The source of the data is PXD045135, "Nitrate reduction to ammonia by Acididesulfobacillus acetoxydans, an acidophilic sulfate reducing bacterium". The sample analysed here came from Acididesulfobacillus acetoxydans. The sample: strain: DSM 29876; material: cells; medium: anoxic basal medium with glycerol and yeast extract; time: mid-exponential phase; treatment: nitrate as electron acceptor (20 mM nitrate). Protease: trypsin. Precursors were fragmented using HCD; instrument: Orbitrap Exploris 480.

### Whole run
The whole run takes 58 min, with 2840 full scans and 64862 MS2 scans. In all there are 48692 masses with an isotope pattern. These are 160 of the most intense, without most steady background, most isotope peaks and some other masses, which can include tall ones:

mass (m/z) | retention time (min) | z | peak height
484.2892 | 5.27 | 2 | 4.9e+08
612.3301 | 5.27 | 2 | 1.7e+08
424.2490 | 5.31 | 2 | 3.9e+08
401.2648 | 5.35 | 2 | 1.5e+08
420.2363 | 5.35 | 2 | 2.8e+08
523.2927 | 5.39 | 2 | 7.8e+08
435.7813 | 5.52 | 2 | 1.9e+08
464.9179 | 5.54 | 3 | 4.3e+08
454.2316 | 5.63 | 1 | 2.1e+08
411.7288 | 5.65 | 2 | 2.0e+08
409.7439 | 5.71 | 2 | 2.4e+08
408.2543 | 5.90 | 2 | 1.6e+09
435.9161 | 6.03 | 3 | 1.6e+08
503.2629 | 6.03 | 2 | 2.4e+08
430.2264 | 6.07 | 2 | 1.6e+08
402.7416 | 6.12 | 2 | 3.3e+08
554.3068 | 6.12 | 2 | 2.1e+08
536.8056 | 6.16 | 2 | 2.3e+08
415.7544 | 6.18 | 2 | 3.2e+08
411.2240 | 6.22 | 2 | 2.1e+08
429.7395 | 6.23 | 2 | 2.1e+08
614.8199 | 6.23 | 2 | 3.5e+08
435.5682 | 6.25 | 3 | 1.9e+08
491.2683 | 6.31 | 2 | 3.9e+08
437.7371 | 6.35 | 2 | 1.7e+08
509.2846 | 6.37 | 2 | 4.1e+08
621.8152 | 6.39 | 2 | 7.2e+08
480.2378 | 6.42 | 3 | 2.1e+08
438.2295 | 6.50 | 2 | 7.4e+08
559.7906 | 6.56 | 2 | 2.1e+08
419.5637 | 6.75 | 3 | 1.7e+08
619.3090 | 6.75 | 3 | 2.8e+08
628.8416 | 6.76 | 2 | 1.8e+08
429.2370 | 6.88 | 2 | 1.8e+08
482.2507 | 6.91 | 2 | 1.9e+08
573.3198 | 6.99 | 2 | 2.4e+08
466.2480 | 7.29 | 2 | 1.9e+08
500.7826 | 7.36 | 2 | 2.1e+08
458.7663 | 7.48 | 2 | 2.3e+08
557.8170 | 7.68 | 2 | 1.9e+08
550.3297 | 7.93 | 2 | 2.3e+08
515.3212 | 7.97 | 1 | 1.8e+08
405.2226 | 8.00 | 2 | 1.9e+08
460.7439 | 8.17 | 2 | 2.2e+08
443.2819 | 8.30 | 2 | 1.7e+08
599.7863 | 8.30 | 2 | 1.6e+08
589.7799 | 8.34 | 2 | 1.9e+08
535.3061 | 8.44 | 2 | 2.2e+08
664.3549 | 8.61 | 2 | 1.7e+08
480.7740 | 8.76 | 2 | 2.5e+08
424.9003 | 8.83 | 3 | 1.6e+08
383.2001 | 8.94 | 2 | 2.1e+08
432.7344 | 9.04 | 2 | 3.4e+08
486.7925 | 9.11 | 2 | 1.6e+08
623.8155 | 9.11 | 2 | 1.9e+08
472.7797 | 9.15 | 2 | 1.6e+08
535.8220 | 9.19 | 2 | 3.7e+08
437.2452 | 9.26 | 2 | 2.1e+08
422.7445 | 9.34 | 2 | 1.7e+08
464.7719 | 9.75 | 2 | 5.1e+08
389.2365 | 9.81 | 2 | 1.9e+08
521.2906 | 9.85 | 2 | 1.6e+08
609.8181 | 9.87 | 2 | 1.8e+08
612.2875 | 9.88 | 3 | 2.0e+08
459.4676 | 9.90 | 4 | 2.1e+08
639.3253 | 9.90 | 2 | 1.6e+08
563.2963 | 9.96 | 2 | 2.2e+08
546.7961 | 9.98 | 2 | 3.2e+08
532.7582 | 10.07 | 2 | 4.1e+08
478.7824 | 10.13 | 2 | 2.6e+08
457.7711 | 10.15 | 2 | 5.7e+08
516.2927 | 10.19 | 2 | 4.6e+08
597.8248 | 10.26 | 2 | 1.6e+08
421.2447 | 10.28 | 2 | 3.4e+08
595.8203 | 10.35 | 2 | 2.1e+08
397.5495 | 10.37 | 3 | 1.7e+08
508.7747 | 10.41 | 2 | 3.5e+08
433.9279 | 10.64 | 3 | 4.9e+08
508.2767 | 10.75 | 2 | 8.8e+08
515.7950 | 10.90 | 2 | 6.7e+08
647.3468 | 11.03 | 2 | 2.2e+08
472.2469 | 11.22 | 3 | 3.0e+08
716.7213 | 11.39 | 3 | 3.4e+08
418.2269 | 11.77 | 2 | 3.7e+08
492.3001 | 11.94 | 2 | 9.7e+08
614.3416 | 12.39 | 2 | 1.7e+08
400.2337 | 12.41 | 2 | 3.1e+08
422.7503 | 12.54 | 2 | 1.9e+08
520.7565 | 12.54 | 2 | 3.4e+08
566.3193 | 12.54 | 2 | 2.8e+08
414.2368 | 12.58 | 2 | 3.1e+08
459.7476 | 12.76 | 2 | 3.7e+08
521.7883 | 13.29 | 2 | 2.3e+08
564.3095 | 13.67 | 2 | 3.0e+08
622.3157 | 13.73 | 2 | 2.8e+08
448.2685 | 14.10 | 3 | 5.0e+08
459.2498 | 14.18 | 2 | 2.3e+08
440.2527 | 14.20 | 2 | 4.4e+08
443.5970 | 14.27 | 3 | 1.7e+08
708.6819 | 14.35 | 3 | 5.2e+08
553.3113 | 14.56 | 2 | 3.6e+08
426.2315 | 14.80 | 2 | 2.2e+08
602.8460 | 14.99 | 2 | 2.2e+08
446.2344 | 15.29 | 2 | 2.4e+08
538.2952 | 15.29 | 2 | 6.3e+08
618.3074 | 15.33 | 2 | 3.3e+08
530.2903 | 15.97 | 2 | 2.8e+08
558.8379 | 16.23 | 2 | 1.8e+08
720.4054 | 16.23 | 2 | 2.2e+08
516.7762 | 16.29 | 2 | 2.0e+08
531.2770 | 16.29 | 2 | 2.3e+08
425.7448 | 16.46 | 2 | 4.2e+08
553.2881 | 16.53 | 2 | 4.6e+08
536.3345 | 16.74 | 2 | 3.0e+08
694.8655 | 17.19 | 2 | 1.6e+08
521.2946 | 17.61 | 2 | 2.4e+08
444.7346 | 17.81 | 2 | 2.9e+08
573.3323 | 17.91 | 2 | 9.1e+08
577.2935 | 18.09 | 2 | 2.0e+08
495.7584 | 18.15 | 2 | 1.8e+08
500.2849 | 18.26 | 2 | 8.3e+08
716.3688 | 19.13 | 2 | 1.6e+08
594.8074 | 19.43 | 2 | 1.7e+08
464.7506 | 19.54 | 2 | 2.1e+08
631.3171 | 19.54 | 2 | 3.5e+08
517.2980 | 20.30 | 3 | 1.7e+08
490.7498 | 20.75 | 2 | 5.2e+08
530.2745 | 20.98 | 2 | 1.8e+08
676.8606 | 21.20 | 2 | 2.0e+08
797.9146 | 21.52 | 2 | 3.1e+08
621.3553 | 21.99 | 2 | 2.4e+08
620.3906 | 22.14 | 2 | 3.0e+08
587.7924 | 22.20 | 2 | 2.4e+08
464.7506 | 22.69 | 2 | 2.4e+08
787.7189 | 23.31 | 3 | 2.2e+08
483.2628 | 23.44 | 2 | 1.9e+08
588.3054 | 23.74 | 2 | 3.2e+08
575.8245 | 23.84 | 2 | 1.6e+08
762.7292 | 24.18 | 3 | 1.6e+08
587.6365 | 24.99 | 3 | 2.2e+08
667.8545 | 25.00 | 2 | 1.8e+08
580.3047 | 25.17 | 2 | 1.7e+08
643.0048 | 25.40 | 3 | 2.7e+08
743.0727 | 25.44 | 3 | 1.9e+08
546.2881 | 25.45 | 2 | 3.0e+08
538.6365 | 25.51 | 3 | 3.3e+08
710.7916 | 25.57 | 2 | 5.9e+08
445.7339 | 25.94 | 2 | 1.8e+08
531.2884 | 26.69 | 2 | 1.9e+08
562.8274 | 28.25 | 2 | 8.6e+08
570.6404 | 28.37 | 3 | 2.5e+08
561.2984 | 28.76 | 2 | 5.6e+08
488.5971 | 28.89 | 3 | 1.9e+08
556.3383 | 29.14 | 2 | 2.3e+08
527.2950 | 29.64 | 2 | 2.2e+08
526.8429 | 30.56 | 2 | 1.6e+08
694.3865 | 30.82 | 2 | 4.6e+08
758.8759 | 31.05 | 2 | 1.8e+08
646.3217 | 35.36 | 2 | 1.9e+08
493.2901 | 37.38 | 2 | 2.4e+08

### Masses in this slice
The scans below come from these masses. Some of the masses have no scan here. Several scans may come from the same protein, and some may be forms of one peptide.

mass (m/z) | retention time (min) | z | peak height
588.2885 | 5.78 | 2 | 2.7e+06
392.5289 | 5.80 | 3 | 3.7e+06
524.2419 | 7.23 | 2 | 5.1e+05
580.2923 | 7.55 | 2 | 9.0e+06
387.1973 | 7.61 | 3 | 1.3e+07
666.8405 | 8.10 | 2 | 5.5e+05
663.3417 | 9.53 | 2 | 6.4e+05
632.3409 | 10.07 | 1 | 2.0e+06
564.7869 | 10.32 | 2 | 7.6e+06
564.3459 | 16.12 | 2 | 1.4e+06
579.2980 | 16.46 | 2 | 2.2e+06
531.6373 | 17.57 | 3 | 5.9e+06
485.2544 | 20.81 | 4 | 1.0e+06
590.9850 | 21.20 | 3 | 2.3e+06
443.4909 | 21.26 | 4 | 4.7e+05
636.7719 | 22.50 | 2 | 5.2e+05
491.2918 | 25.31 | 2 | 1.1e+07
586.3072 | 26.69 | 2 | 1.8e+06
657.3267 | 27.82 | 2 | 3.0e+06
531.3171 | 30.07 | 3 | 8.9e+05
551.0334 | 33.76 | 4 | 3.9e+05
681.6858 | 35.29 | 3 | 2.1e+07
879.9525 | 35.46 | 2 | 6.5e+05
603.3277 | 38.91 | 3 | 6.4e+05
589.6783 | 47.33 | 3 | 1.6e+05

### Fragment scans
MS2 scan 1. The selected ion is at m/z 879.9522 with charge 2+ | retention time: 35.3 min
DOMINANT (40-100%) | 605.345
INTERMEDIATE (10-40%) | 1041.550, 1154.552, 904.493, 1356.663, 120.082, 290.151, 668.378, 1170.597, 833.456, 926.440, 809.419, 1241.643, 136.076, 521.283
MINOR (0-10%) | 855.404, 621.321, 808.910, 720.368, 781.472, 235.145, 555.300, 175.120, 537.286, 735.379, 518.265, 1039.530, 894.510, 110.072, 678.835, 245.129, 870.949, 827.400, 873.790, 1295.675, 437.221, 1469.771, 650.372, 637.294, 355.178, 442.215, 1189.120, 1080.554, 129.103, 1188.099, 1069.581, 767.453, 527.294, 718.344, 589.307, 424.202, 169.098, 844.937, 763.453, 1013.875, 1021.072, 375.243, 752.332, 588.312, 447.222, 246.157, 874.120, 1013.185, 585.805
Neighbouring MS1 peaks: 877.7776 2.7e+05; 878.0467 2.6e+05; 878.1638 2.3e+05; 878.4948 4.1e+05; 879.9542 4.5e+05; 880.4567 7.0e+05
Peptide matches:
#1 AAFIDAEHALDPVYAR (prob. 99%)
Peak identities: {"175.120": "y1", "246.157": "y2", "605.345": "y5", "720.368": "y6", "833.456": "y7", "904.493": "y8", "1041.550": "y9", "521.283": "y9²⁺", "1170.597": "y10", "585.805": "y10²⁺", "1241.643": "y11", "621.321": "y11²⁺", "1356.663": "y12", "678.835": "y12²⁺", "735.379": "y13²⁺", "808.910": "y14²⁺", "290.151": "b3", "518.265": "b5", "589.307": "b6", "718.344": "b7", "855.404": "b8", "926.440": "b9", "1039.530": "b10", "1154.552": "b11", "588.312": "y5-NH3", "870.949": "precursor-H2O²⁺", "110.072": "imm. H", "120.082": "imm. F", "136.076": "imm. Y", "809.419": "y14²⁺ M+1"}

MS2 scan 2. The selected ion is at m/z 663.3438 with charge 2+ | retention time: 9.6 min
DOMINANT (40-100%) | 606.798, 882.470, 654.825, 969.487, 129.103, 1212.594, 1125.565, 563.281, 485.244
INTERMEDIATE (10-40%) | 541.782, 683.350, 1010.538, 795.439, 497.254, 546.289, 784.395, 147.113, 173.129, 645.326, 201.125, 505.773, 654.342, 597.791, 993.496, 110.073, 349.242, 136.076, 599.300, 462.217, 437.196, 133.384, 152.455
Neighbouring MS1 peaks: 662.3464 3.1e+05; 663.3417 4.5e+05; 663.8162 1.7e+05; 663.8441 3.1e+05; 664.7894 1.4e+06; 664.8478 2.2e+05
Peptide matches:
#1 ISDQSSYRIEK (prob. 99%)
Peak identities: {"147.113": "y1", "795.439": "y6", "882.470": "y7", "1010.538": "y8", "505.773": "y8²⁺", "1125.565": "y9", "563.281": "y9²⁺", "1212.594": "y10", "606.798": "y10²⁺", "201.125": "b2", "129.103": "y1-H2O", "993.496": "y8-NH3", "497.254": "y8-NH3²⁺", "597.791": "y10-H2O²⁺", "173.129": "a2", "654.342": "precursor-H2O²⁺", "654.825": "precursor-NH3²⁺", "136.076": "imm. Y"}
Further peaks fit a co-eluting peptide: EDIGQTHEELR, 2+, precursor 663.82. Ions: y4 546.289, y5 683.350, y6 784.395, y8 969.487

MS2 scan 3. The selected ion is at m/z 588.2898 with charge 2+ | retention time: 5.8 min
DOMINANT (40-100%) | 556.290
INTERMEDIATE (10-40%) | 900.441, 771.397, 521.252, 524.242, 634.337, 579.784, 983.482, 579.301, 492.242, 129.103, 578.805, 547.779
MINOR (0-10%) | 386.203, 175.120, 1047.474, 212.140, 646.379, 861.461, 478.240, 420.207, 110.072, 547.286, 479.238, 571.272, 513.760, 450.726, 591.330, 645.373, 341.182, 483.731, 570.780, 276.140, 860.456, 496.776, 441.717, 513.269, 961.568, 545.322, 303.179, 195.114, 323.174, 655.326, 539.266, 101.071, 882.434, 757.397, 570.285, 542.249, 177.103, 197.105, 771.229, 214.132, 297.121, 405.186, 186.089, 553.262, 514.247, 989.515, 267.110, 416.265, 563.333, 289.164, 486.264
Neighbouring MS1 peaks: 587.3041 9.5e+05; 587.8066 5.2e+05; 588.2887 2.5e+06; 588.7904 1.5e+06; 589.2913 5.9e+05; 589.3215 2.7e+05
Peptide matches:
#1 KM(+15.99)EHLTMNR (prob. 99%)
Peak identities: {"175.120": "y1", "289.164": "y2", "420.207": "y3", "521.252": "y4", "634.337": "y5", "771.397": "y6", "386.203": "y6²⁺", "900.441": "y7", "450.726": "y7²⁺", "1047.474": "y8", "524.242": "y8²⁺", "276.140": "b2", "405.186": "b3", "542.249": "b4", "655.326": "b5", "882.434": "y7-H2O", "441.717": "y7-H2O²⁺", "983.482": "y8-CH4SO", "492.242": "y8-CH4SO²⁺", "212.140": "b2-CH4SO", "341.182": "b3-CH4SO", "478.240": "b4-CH4SO", "591.330": "b5-CH4SO", "514.247": "a4", "556.290": "precursor-CH4SO²⁺", "579.784": "precursor-NH3²⁺", "110.072": "imm. H"}

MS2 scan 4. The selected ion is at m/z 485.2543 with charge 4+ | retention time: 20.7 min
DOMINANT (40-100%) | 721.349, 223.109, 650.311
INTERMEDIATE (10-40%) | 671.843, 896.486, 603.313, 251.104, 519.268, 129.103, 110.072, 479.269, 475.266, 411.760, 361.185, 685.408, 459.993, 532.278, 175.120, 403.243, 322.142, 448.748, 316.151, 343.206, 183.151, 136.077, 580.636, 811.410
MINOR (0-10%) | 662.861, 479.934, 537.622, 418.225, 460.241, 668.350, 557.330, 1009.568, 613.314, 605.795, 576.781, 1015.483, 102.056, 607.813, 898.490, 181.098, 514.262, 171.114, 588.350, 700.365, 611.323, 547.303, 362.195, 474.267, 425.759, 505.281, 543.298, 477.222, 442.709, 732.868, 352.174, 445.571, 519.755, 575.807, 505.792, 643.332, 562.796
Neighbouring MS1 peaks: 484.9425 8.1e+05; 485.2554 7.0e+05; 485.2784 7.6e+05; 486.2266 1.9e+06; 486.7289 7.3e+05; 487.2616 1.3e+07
Peptide matches:
#1 EFLRQHPEIANEIEGR (prob. 99%)
Peak identities: {"175.120": "y1", "361.185": "y3", "181.098": "y3²⁺", "474.267": "y4", "603.313": "y5", "811.410": "b6", "519.268": "b8²⁺", "575.807": "b9²⁺", "611.323": "b10²⁺", "668.350": "b11²⁺", "732.868": "b12²⁺", "102.056": "a1", "110.072": "imm. H"}
Further peaks fit a co-eluting peptide: SYAMTGWR, 2+, precursor 486.23. Ions: b2 251.104, b3 322.142, y3 418.225, y5 650.311, y6 721.349

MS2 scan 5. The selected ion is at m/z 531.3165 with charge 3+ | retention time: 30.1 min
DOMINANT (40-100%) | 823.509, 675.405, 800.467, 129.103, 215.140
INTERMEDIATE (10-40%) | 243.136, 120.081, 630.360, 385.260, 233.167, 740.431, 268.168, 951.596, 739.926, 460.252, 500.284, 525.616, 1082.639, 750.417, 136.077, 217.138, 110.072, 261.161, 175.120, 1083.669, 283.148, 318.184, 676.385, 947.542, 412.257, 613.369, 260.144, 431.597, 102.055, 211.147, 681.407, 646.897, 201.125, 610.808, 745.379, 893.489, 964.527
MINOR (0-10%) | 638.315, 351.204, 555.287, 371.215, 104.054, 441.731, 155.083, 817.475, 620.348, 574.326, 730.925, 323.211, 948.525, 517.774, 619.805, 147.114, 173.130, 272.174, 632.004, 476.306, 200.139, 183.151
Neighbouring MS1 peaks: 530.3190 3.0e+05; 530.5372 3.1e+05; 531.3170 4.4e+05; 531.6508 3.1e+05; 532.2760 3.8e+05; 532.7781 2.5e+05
Peptide matches:
#1 IEGPLMKPLIDIPR (prob. 99%)
Peak identities: {"175.120": "y1", "272.174": "y2", "385.260": "y3", "500.284": "y4", "613.369": "y5", "823.509": "y7", "412.257": "y7²⁺", "951.596": "y8", "476.306": "y8²⁺", "1082.639": "y9", "646.897": "y11²⁺", "431.597": "y11³⁺", "675.405": "y12²⁺", "739.926": "y13²⁺", "243.136": "b2", "730.925": "y13-H2O²⁺", "215.140": "a2", "268.168": "int(GPL)", "102.055": "imm. E", "104.054": "imm. M", "740.431": "y13²⁺ M+1"}

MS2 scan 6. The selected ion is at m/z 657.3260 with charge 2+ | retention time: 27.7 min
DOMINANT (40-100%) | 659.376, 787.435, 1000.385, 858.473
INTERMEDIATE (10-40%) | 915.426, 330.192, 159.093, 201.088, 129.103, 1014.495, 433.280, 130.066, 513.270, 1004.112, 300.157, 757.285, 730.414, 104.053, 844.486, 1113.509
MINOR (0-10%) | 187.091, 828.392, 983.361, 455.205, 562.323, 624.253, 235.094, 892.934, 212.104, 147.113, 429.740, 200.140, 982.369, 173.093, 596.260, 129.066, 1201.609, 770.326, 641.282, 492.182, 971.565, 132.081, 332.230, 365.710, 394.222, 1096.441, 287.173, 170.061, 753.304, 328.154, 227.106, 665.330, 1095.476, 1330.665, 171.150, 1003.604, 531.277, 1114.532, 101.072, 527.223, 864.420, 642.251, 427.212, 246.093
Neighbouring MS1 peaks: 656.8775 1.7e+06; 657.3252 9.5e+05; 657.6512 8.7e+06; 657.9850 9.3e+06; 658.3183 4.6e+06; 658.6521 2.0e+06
Peptide matches:
#1 AEVVSYEDFVR (prob. 90%)
Peak identities: {"665.330": "y5", "828.392": "y6", "915.426": "y7", "1014.495": "y8", "201.088": "b2", "300.157": "b3", "173.093": "a2"}
Further peaks fit a co-eluting peptide: WGPNWEDDLAGAPETGKK, 3+, precursor 657.65. Ions: y1 147.113, y3 332.230, y4 433.280, b4 455.205, y5 562.323, b5 641.282, y6 659.376, y7 730.414, b6 770.326, y8 787.435, y9 858.473, b8 1000.385, y12 1201.609, y13 1330.665

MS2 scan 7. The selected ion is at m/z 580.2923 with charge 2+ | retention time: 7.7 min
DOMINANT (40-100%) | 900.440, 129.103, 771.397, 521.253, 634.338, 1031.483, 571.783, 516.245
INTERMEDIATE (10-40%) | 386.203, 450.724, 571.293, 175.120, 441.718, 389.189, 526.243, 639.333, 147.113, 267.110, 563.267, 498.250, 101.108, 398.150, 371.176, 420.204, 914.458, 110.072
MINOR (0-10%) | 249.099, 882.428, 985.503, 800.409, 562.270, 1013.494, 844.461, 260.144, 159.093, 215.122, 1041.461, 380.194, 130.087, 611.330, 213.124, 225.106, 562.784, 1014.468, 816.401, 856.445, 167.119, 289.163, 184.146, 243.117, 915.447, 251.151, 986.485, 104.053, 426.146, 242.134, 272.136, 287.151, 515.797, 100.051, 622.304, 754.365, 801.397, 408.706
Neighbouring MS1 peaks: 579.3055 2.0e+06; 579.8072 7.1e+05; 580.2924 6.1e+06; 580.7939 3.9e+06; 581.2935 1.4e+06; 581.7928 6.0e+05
Against scan 3, the neutral mass is about 16.00 Da lighter. Recurring here: that scan's y2, y3, y4, y5, y6, y6²⁺, y7 and y7²⁺. Shifted by that mass: that scan's b2 to 260.144, b3 to 389.189, b4 to 526.243, b5 to 639.333, y8 to 1031.483.
Peptide matches:
#1 KMEHLTMNR (prob. 99%)
Peak identities: {"175.120": "y1", "289.163": "y2", "420.204": "y3", "521.253": "y4", "634.338": "y5", "771.397": "y6", "386.203": "y6²⁺", "900.440": "y7", "450.724": "y7²⁺", "1031.483": "y8", "516.245": "y8²⁺", "260.144": "b2", "389.189": "b3", "526.243": "b4", "639.333": "b5", "272.136": "y2-NH3", "754.365": "y6-NH3", "882.428": "y7-H2O", "441.718": "y7-H2O²⁺", "242.134": "b2-H2O", "243.117": "b2-NH3", "371.176": "b3-H2O", "622.304": "b5-NH3", "101.108": "a1", "498.250": "a4", "571.293": "precursor-H2O²⁺", "571.783": "precursor-NH3²⁺", "249.099": "int(EH-H2O)", "251.151": "int(HL)", "267.110": "int(EH)", "380.194": "int(EHL)", "398.150": "int(MEH)", "104.053": "imm. M", "110.072": "imm. H"}

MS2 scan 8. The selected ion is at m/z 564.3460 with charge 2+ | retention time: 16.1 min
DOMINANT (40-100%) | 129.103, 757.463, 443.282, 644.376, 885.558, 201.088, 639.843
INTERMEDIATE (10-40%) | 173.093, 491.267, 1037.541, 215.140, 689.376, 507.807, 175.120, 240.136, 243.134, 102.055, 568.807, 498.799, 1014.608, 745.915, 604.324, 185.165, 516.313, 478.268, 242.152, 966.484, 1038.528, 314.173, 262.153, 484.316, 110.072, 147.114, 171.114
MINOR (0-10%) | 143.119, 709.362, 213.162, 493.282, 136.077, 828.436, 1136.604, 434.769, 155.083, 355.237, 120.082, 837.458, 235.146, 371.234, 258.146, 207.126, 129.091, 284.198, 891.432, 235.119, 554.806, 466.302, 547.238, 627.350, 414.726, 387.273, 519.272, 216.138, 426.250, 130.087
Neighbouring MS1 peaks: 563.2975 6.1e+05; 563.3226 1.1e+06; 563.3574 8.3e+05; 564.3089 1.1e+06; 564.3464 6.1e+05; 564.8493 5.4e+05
Peptide matches:
#1 IEKIQEVLR (prob. 99%)
Peak identities: {"175.120": "y1", "387.273": "y3", "516.313": "y4", "644.376": "y5", "757.463": "y6", "885.558": "y7", "443.282": "y7²⁺", "1014.608": "y8", "507.807": "y8²⁺", "243.134": "b2", "371.234": "b3", "484.316": "b4", "627.350": "y5-NH3", "434.769": "y7-NH3²⁺", "498.799": "y8-H2O²⁺", "466.302": "b4-H2O", "215.140": "a2", "102.055": "imm. E"}
Further peaks fit a co-eluting peptide: AELVAAVAEKTDMSKK, 3+, precursor 564.31. Ions: y1 147.114, b2 201.088, b3 314.173, y4 493.282, y6 709.362, y7 837.458, y9 1037.541, y10 1136.604

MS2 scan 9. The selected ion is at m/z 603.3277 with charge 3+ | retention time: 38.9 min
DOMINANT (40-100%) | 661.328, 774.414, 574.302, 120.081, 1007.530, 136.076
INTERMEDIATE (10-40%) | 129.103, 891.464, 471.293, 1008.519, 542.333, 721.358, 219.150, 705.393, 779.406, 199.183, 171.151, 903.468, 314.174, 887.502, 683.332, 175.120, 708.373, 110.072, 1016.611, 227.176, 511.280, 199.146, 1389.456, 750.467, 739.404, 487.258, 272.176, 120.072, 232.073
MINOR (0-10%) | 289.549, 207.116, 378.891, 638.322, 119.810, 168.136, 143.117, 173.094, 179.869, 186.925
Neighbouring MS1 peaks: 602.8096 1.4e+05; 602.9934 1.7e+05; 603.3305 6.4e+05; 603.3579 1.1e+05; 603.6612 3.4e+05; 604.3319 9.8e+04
Peptide matches:
#1 SSLQAAYSLLLSGENVR (prob. 90%)
Peak identities: {"175.120": "y1", "574.302": "y5", "661.328": "y6", "774.414": "y7", "887.502": "y8", "487.258": "b5", "721.358": "b7", "903.468": "b9-H2O", "136.076": "imm. Y"}

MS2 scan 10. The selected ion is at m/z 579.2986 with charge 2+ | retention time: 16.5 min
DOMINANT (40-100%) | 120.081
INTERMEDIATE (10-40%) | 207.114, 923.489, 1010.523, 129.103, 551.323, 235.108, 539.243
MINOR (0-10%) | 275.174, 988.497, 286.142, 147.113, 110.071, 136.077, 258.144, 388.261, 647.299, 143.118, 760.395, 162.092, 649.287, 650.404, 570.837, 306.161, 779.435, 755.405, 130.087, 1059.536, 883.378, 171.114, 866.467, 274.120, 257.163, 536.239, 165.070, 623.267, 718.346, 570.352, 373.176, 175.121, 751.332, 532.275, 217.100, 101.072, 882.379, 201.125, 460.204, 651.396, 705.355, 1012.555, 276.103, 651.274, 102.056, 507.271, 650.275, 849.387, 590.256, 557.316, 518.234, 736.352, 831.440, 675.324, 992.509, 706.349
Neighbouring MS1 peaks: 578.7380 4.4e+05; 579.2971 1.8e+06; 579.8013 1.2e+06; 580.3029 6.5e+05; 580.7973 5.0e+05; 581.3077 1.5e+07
Peptide matches:
#1 FSGSEVYIQK (prob. 99%)
Peak identities: {"147.113": "y1", "275.174": "y2", "388.261": "y3", "551.323": "y4", "779.435": "y6", "866.467": "y7", "923.489": "y8", "1010.523": "y9", "235.108": "b2", "129.103": "y1-H2O", "130.087": "y1-NH3", "257.163": "y2-H2O", "258.144": "y2-NH3", "992.509": "y9-H2O", "217.100": "b2-H2O", "274.120": "b3-H2O", "207.114": "a2", "373.176": "int(GSEV)", "101.072": "imm. Q", "102.056": "imm. E", "120.081": "imm. F", "136.077": "imm. Y"}
Further peaks fit a co-eluting peptide: VADLIDANAEK, 2+, precursor 579.81. Ions: b2 171.114, b3 286.142, y5 532.275, y9 988.497, y10 1059.536

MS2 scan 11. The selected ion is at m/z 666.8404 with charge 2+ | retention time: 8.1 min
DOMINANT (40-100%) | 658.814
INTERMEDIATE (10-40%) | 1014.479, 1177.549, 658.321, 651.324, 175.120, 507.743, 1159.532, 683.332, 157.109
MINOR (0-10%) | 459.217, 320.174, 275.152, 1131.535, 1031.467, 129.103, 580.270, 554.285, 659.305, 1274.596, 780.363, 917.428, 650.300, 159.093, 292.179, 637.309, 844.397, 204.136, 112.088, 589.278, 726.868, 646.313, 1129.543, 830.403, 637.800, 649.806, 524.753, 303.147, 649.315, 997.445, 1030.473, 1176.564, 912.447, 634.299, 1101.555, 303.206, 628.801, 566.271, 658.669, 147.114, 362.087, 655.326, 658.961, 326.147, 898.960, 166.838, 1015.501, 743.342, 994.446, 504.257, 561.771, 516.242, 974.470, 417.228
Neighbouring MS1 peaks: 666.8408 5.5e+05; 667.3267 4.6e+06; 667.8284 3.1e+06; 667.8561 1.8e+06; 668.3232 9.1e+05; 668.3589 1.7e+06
Peptide matches:
#1 RQEGGSQTWVGK (prob. 99%)
Peak identities: {"147.114": "y1", "204.136": "y2", "303.206": "y3", "524.753": "y10²⁺", "1176.564": "y11", "743.342": "b7", "844.397": "b8", "1030.473": "b9", "1129.543": "b10", "129.103": "y1-H2O", "1031.467": "y10-NH3", "516.242": "y10-NH3²⁺", "1159.532": "y11-NH3", "580.270": "y11-NH3²⁺", "1101.555": "a10", "658.321": "precursor-NH3²⁺", "112.088": "imm. R-NH3", "159.093": "imm. W"}
Further peaks fit a co-eluting peptide: RYPHEFSGGQR, 2+, precursor 667.33. Ions: y1 175.120, b2 320.174, b3 417.228, y5 504.257, b4 554.285, y6 651.324, b5 683.332, y7 780.363, b6 830.403, b7 917.428, y9 1014.479, y10 1177.549

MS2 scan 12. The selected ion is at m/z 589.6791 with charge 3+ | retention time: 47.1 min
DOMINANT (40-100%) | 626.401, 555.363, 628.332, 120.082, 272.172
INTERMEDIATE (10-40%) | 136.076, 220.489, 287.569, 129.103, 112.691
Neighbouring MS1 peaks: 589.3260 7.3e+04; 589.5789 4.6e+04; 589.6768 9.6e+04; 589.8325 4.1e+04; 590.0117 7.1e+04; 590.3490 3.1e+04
Peptide matches:
#1 SGAVDVVVIDSVAALVPR (prob. 60%)
#2 anything else (prob. 40%)
Peak identities: {"272.172": "y2", "555.363": "y5", "626.401": "y6", "628.332": "b7"}

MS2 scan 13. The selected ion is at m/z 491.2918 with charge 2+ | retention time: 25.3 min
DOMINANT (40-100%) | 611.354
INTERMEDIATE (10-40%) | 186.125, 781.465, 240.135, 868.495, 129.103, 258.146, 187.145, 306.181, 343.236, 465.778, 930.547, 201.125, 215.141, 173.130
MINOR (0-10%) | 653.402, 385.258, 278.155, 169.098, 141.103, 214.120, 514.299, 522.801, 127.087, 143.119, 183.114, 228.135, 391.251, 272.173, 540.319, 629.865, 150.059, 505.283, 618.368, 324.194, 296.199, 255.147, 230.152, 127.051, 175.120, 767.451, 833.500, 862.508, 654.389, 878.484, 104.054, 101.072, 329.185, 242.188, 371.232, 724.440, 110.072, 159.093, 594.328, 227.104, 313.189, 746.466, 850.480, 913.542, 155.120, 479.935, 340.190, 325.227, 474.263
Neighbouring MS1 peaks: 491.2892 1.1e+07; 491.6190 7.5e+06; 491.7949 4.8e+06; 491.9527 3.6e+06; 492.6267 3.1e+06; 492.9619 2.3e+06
Peptide matches:
#1 LSGLPELPR (prob. 99%)
Peak identities: {"175.120": "y1", "272.173": "y2", "385.258": "y3", "514.299": "y4", "611.354": "y5", "306.181": "y5²⁺", "724.440": "y6", "781.465": "y7", "868.495": "y8", "201.125": "b2", "258.146": "b3", "371.232": "b4", "255.147": "y2-NH3", "594.328": "y5-NH3", "850.480": "y8-H2O", "183.114": "b2-H2O", "240.135": "b3-H2O", "173.130": "a2", "230.152": "a3", "343.236": "a4", "227.104": "int(PE)", "340.190": "int(LPE)"}
Further peaks fit a co-eluting peptide: NVTLNPSKLNLKM, 3+, precursor 491.29. Ions: y1 150.059, b2 214.120, y2 278.155, y4 505.283, y5 618.368, y6 746.466, y7 833.500, y8 930.547

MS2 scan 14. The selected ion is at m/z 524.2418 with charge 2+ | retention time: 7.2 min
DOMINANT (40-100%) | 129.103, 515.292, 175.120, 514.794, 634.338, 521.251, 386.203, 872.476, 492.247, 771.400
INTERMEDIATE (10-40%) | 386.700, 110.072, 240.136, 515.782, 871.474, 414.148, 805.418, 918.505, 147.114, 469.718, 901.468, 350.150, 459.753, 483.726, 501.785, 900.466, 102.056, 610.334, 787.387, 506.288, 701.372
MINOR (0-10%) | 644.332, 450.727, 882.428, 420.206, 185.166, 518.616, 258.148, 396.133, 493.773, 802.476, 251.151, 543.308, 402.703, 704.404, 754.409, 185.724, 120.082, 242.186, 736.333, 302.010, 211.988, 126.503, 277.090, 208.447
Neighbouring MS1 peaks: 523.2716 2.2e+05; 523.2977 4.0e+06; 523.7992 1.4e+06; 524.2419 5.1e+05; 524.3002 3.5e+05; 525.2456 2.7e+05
Relative to scan 3, the neutral mass is about 128.10 Da lighter. Recurring here: that scan's y1, y3, y4, y5, y6, y6²⁺ and y7²⁺. Shifted by that mass: scan 3's b3 to 277.090 (b2 here), b4 to 414.148 (b3 here).
Peptide matches:
#1 M(+15.99)EHLTMNR (prob. 99%)
Peak identities: {"175.120": "y1", "420.206": "y3", "521.251": "y4", "634.338": "y5", "771.400": "y6", "386.203": "y6²⁺", "450.727": "y7²⁺", "277.090": "b2", "414.148": "b3", "882.428": "y7-H2O", "350.150": "b3-CH4SO", "396.133": "b3-H2O", "492.247": "precursor-CH4SO²⁺", "102.056": "imm. E", "110.072": "imm. H"}

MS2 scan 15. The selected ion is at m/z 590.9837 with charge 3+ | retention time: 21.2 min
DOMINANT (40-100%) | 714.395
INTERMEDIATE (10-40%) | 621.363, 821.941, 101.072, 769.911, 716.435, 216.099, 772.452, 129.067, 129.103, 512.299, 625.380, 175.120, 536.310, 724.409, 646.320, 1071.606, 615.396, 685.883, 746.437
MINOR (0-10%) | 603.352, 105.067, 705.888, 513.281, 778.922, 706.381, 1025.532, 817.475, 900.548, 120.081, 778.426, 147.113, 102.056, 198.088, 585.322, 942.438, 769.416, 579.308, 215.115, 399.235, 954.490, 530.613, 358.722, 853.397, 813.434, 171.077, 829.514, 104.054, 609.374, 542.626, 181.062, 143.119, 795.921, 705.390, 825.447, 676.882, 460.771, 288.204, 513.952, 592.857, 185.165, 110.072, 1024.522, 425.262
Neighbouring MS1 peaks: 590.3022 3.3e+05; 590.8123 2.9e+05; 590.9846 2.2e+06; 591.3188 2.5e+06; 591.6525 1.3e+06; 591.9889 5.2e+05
Peptide matches:
#1 GASQGEGLGNKFLSHIR (prob. 99%)
Peak identities: {"175.120": "y1", "288.204": "y2", "425.262": "y3", "512.299": "y4", "625.380": "y5", "772.452": "y6", "900.548": "y7", "1071.606": "y9", "536.310": "y9²⁺", "592.857": "y10²⁺", "621.363": "y11²⁺", "685.883": "y12²⁺", "714.395": "y13²⁺", "778.426": "y14²⁺", "821.941": "y15²⁺", "129.067": "b2", "216.099": "b3", "676.882": "y12-H2O²⁺", "705.390": "y13-H2O²⁺", "705.888": "y13-NH3²⁺", "769.416": "y14-H2O²⁺", "769.911": "y14-NH3²⁺", "813.434": "y15-NH3²⁺", "198.088": "b3-H2O", "101.072": "a2", "102.056": "imm. E", "110.072": "imm. H", "120.081": "imm. F", "778.922": "y14²⁺ M+1"}
Further peaks fit a co-eluting peptide: RIEPLDTEAMAQIRK, 3+, precursor 590.99. Ions: y1 147.113, b3 399.235, b5 609.374, y5 615.396, y6 746.437, y7 817.475, b7 825.447, b8 954.490, b9 1025.532

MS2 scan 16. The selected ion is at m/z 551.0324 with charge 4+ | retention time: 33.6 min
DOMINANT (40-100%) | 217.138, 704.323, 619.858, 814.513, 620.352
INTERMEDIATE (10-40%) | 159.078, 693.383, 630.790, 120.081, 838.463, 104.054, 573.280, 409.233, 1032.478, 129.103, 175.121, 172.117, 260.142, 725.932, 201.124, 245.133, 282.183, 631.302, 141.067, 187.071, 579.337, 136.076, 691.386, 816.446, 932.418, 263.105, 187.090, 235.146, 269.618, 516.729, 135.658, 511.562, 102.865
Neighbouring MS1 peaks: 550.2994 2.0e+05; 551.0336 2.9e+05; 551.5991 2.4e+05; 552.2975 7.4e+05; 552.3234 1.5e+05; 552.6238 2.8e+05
Peptide matches:
#1 GESDSDAHELVLAALNGLPHR (prob. 90%)
Peak identities: {"175.121": "y1", "409.233": "y3", "579.337": "y5", "693.383": "y6", "187.071": "b2", "159.078": "a2"}

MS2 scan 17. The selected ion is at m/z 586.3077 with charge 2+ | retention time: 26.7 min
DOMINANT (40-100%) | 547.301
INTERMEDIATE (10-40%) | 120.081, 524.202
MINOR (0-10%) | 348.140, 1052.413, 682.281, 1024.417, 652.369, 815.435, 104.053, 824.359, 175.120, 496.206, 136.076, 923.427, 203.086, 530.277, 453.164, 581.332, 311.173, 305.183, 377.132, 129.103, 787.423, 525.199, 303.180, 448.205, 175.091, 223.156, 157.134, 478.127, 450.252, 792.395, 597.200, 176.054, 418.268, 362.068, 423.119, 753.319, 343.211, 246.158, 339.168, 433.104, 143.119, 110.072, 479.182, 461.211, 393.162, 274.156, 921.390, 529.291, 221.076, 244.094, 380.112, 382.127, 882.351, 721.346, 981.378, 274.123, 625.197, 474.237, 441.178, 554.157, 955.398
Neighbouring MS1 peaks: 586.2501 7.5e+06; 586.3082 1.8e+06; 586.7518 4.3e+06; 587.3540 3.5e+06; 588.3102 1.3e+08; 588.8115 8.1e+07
Peptide matches:
#1 EGGLYAYLGTK (prob. 90%)
Peak identities: {"305.183": "y3", "418.268": "y4", "581.332": "y5", "652.369": "y6", "815.435": "y7", "244.094": "b3", "129.103": "y1-H2O", "339.168": "b4-H2O", "136.076": "imm. Y"}

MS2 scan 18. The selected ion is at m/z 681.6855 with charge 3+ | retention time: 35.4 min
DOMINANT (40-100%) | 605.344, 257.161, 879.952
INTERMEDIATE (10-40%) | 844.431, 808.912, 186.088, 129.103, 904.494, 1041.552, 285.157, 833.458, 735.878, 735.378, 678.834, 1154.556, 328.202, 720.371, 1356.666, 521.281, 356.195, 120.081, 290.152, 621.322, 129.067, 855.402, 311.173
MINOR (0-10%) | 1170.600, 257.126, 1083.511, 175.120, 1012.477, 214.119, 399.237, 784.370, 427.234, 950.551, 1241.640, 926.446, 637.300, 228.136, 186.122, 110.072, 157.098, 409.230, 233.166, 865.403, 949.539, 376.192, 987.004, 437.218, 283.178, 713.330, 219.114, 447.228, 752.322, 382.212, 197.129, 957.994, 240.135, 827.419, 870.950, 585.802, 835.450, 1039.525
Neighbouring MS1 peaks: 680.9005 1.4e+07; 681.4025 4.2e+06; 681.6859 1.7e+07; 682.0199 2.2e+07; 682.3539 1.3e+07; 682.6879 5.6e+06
Relative to scan 1, the neutral mass is about 284.14 Da heavier. The peaks in common include scan 1's y10, y10²⁺, y11, y11²⁺, y12, y12²⁺, y13²⁺ and y14²⁺.
Peptide matches:
#1 AGGVAAFIDAEHALDPVYAR (prob. 99%)
Peak identities: {"175.120": "y1", "605.344": "y5", "720.371": "y6", "833.458": "y7", "904.494": "y8", "1041.552": "y9", "521.281": "y9²⁺", "1170.600": "y10", "585.802": "y10²⁺", "1241.640": "y11", "621.322": "y11²⁺", "1356.666": "y12", "678.834": "y12²⁺", "735.378": "y13²⁺", "808.912": "y14²⁺", "844.431": "y15²⁺", "879.952": "y16²⁺", "957.994": "y18²⁺", "129.067": "b2", "186.088": "b3", "285.157": "b4", "356.195": "b5", "427.234": "b6", "870.950": "y16-H2O²⁺", "257.161": "a4", "328.202": "a5", "399.237": "a6", "129.103": "int(GV-CO)", "157.098": "int(GV)", "197.129": "int(PV)", "214.119": "int(GGV)", "219.114": "int(AF)", "228.136": "int(GVA)", "290.152": "int(AAF)", "376.192": "int(FID)", "437.218": "int(HALD)", "447.228": "int(AFID)", "110.072": "imm. H", "120.081": "imm. F", "735.878": "y13²⁺ M+1"}

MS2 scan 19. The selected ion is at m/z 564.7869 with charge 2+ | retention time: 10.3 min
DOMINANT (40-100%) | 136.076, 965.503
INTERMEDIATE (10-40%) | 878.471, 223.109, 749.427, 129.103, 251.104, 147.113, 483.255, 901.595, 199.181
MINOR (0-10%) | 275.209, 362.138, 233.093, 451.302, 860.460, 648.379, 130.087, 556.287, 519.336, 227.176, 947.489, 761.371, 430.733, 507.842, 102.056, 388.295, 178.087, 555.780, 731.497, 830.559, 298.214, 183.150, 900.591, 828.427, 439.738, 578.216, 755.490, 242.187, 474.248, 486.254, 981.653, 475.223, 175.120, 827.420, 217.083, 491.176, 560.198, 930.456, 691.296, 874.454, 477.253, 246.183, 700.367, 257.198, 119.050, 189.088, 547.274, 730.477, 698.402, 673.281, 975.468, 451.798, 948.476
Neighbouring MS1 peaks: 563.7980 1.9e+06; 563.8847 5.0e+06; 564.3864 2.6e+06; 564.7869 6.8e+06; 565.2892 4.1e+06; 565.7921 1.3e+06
Peptide matches:
#1 YSETEMLKK (prob. 99%)
Peak identities: {"147.113": "y1", "275.209": "y2", "388.295": "y3", "519.336": "y4", "648.379": "y5", "749.427": "y6", "878.471": "y7", "439.738": "y7²⁺", "965.503": "y8", "483.255": "y8²⁺", "251.104": "b2", "129.103": "y1-H2O", "130.087": "y1-NH3", "257.198": "y2-H2O", "860.460": "y7-H2O", "430.733": "y7-H2O²⁺", "947.489": "y8-H2O", "948.476": "y8-NH3", "474.248": "y8-H2O²⁺", "233.093": "b2-H2O", "362.138": "b3-H2O", "223.109": "a2", "555.780": "precursor-H2O²⁺", "189.088": "int(SE-CO)", "217.083": "int(SE)", "242.187": "int(LK)", "475.223": "int(TEML)", "102.056": "imm. E", "136.076": "imm. Y", "556.287": "precursor-H2O²⁺ M+1"}

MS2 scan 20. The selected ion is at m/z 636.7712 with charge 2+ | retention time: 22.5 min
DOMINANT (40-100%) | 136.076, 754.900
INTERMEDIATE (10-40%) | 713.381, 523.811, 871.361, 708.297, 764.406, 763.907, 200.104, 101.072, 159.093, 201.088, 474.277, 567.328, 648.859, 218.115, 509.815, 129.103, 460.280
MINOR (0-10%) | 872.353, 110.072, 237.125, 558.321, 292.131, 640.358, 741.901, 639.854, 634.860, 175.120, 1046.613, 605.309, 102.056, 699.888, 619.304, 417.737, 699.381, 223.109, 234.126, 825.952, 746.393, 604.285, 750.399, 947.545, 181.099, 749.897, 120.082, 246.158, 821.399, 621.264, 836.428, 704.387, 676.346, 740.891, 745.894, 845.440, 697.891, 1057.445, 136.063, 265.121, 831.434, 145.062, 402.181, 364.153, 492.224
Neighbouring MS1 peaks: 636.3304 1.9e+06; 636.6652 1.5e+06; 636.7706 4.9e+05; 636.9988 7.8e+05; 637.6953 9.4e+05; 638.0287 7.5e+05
Peptide matches:
#1 SGAWYSYN(-17.03)GER (prob. 70%)
#2 anything else (prob. 30%)
Peak identities: {"175.120": "y1", "621.264": "y5", "708.297": "y6", "871.361": "y7", "1057.445": "y8", "145.062": "b2", "402.181": "b4", "102.056": "imm. E", "136.076": "imm. Y", "159.093": "imm. W"}

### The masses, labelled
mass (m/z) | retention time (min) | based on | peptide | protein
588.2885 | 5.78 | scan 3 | KM(+15.99)EHLTMNR | Uncharacterized protein (A0A8S0W4J8)
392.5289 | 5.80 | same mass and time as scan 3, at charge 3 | KM(+15.99)EHLTMNR | Uncharacterized protein (A0A8S0W4J8)
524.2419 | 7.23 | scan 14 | M(+15.99)EHLTMNR | Uncharacterized protein (A0A8S0W4J8)
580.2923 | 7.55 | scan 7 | KMEHLTMNR | Uncharacterized protein (A0A8S0W4J8)
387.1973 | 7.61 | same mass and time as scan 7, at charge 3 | KMEHLTMNR | Uncharacterized protein (A0A8S0W4J8)
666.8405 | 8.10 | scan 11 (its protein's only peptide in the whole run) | RQEGGSQTWVGK | Conserved protein (A0A8S0W416) (rests on one peptide)
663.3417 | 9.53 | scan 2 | ISDQSSYRIEK | buk
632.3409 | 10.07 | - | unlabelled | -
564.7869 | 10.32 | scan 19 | YSETEMLKK | buk
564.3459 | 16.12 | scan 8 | IEKIQEVLR | buk
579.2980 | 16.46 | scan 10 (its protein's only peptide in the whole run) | FSGSEVYIQK | Antidote-toxin recognition MazE (A0A8S0WVF2) (rests on one peptide)
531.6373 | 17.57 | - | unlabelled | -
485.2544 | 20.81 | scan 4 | EFLRQHPEIANEIEGR | recA
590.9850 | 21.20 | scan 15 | GASQGEGLGNKFLSHIR | ychF
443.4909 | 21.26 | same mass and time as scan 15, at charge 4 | GASQGEGLGNKFLSHIR | ychF
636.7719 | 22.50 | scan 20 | SGAWYSYN(-17.03)GER (uncertain) | recA, if the peptide is right
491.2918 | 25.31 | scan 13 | LSGLPELPR | buk
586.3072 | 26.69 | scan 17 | EGGLYAYLGTK | buk
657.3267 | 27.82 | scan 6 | AEVVSYEDFVR | ychF
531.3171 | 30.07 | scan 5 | IEGPLMKPLIDIPR | Phosphate-specific transport system accessory protein PhoU (A0A8S0WM61)
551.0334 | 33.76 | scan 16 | GESDSDAHELVLAALNGLPHR | Uncharacterized protein (A0A8S0W4J8)
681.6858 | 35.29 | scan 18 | AGGVAAFIDAEHALDPVYAR | recA
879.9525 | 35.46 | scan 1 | AAFIDAEHALDPVYAR | recA
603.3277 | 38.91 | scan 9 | SSLQAAYSLLLSGENVR | Uncharacterized protein (A0A8S0W4J8)
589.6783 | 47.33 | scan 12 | SGAVDVVVIDSVAALVPR (uncertain) | recA, if the peptide is right

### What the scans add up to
- Scans 1, 4 and 18: 3 peptides of Protein RecA (recA, A0A8S0WQA3). These scans cover residues 87-106 and 308-323 of its 346 residues. Scans 12 and 20 may belong here too.
- Scans 2, 8, 13, 17 and 19: 5 peptides of Probable butyrate kinase (buk, A0A8S0WVZ8). These scans cover residues 78-94, 176-184, 266-274 and 278-288 of its 390 residues.
- Scans 3, 7, 9, 14 and 16: 4 peptides of Uncharacterized protein (DEACI_0353, A0A8S0W4J8). These scans cover residues 85-105, 130-138 and 146-162 of its 250 residues.
- Scans 6 and 15: 2 peptides of Ribosome-binding ATPase YchF (ychF, A0A8S0WVQ8). These scans cover residues 79-95 and 322-332 of its 366 residues.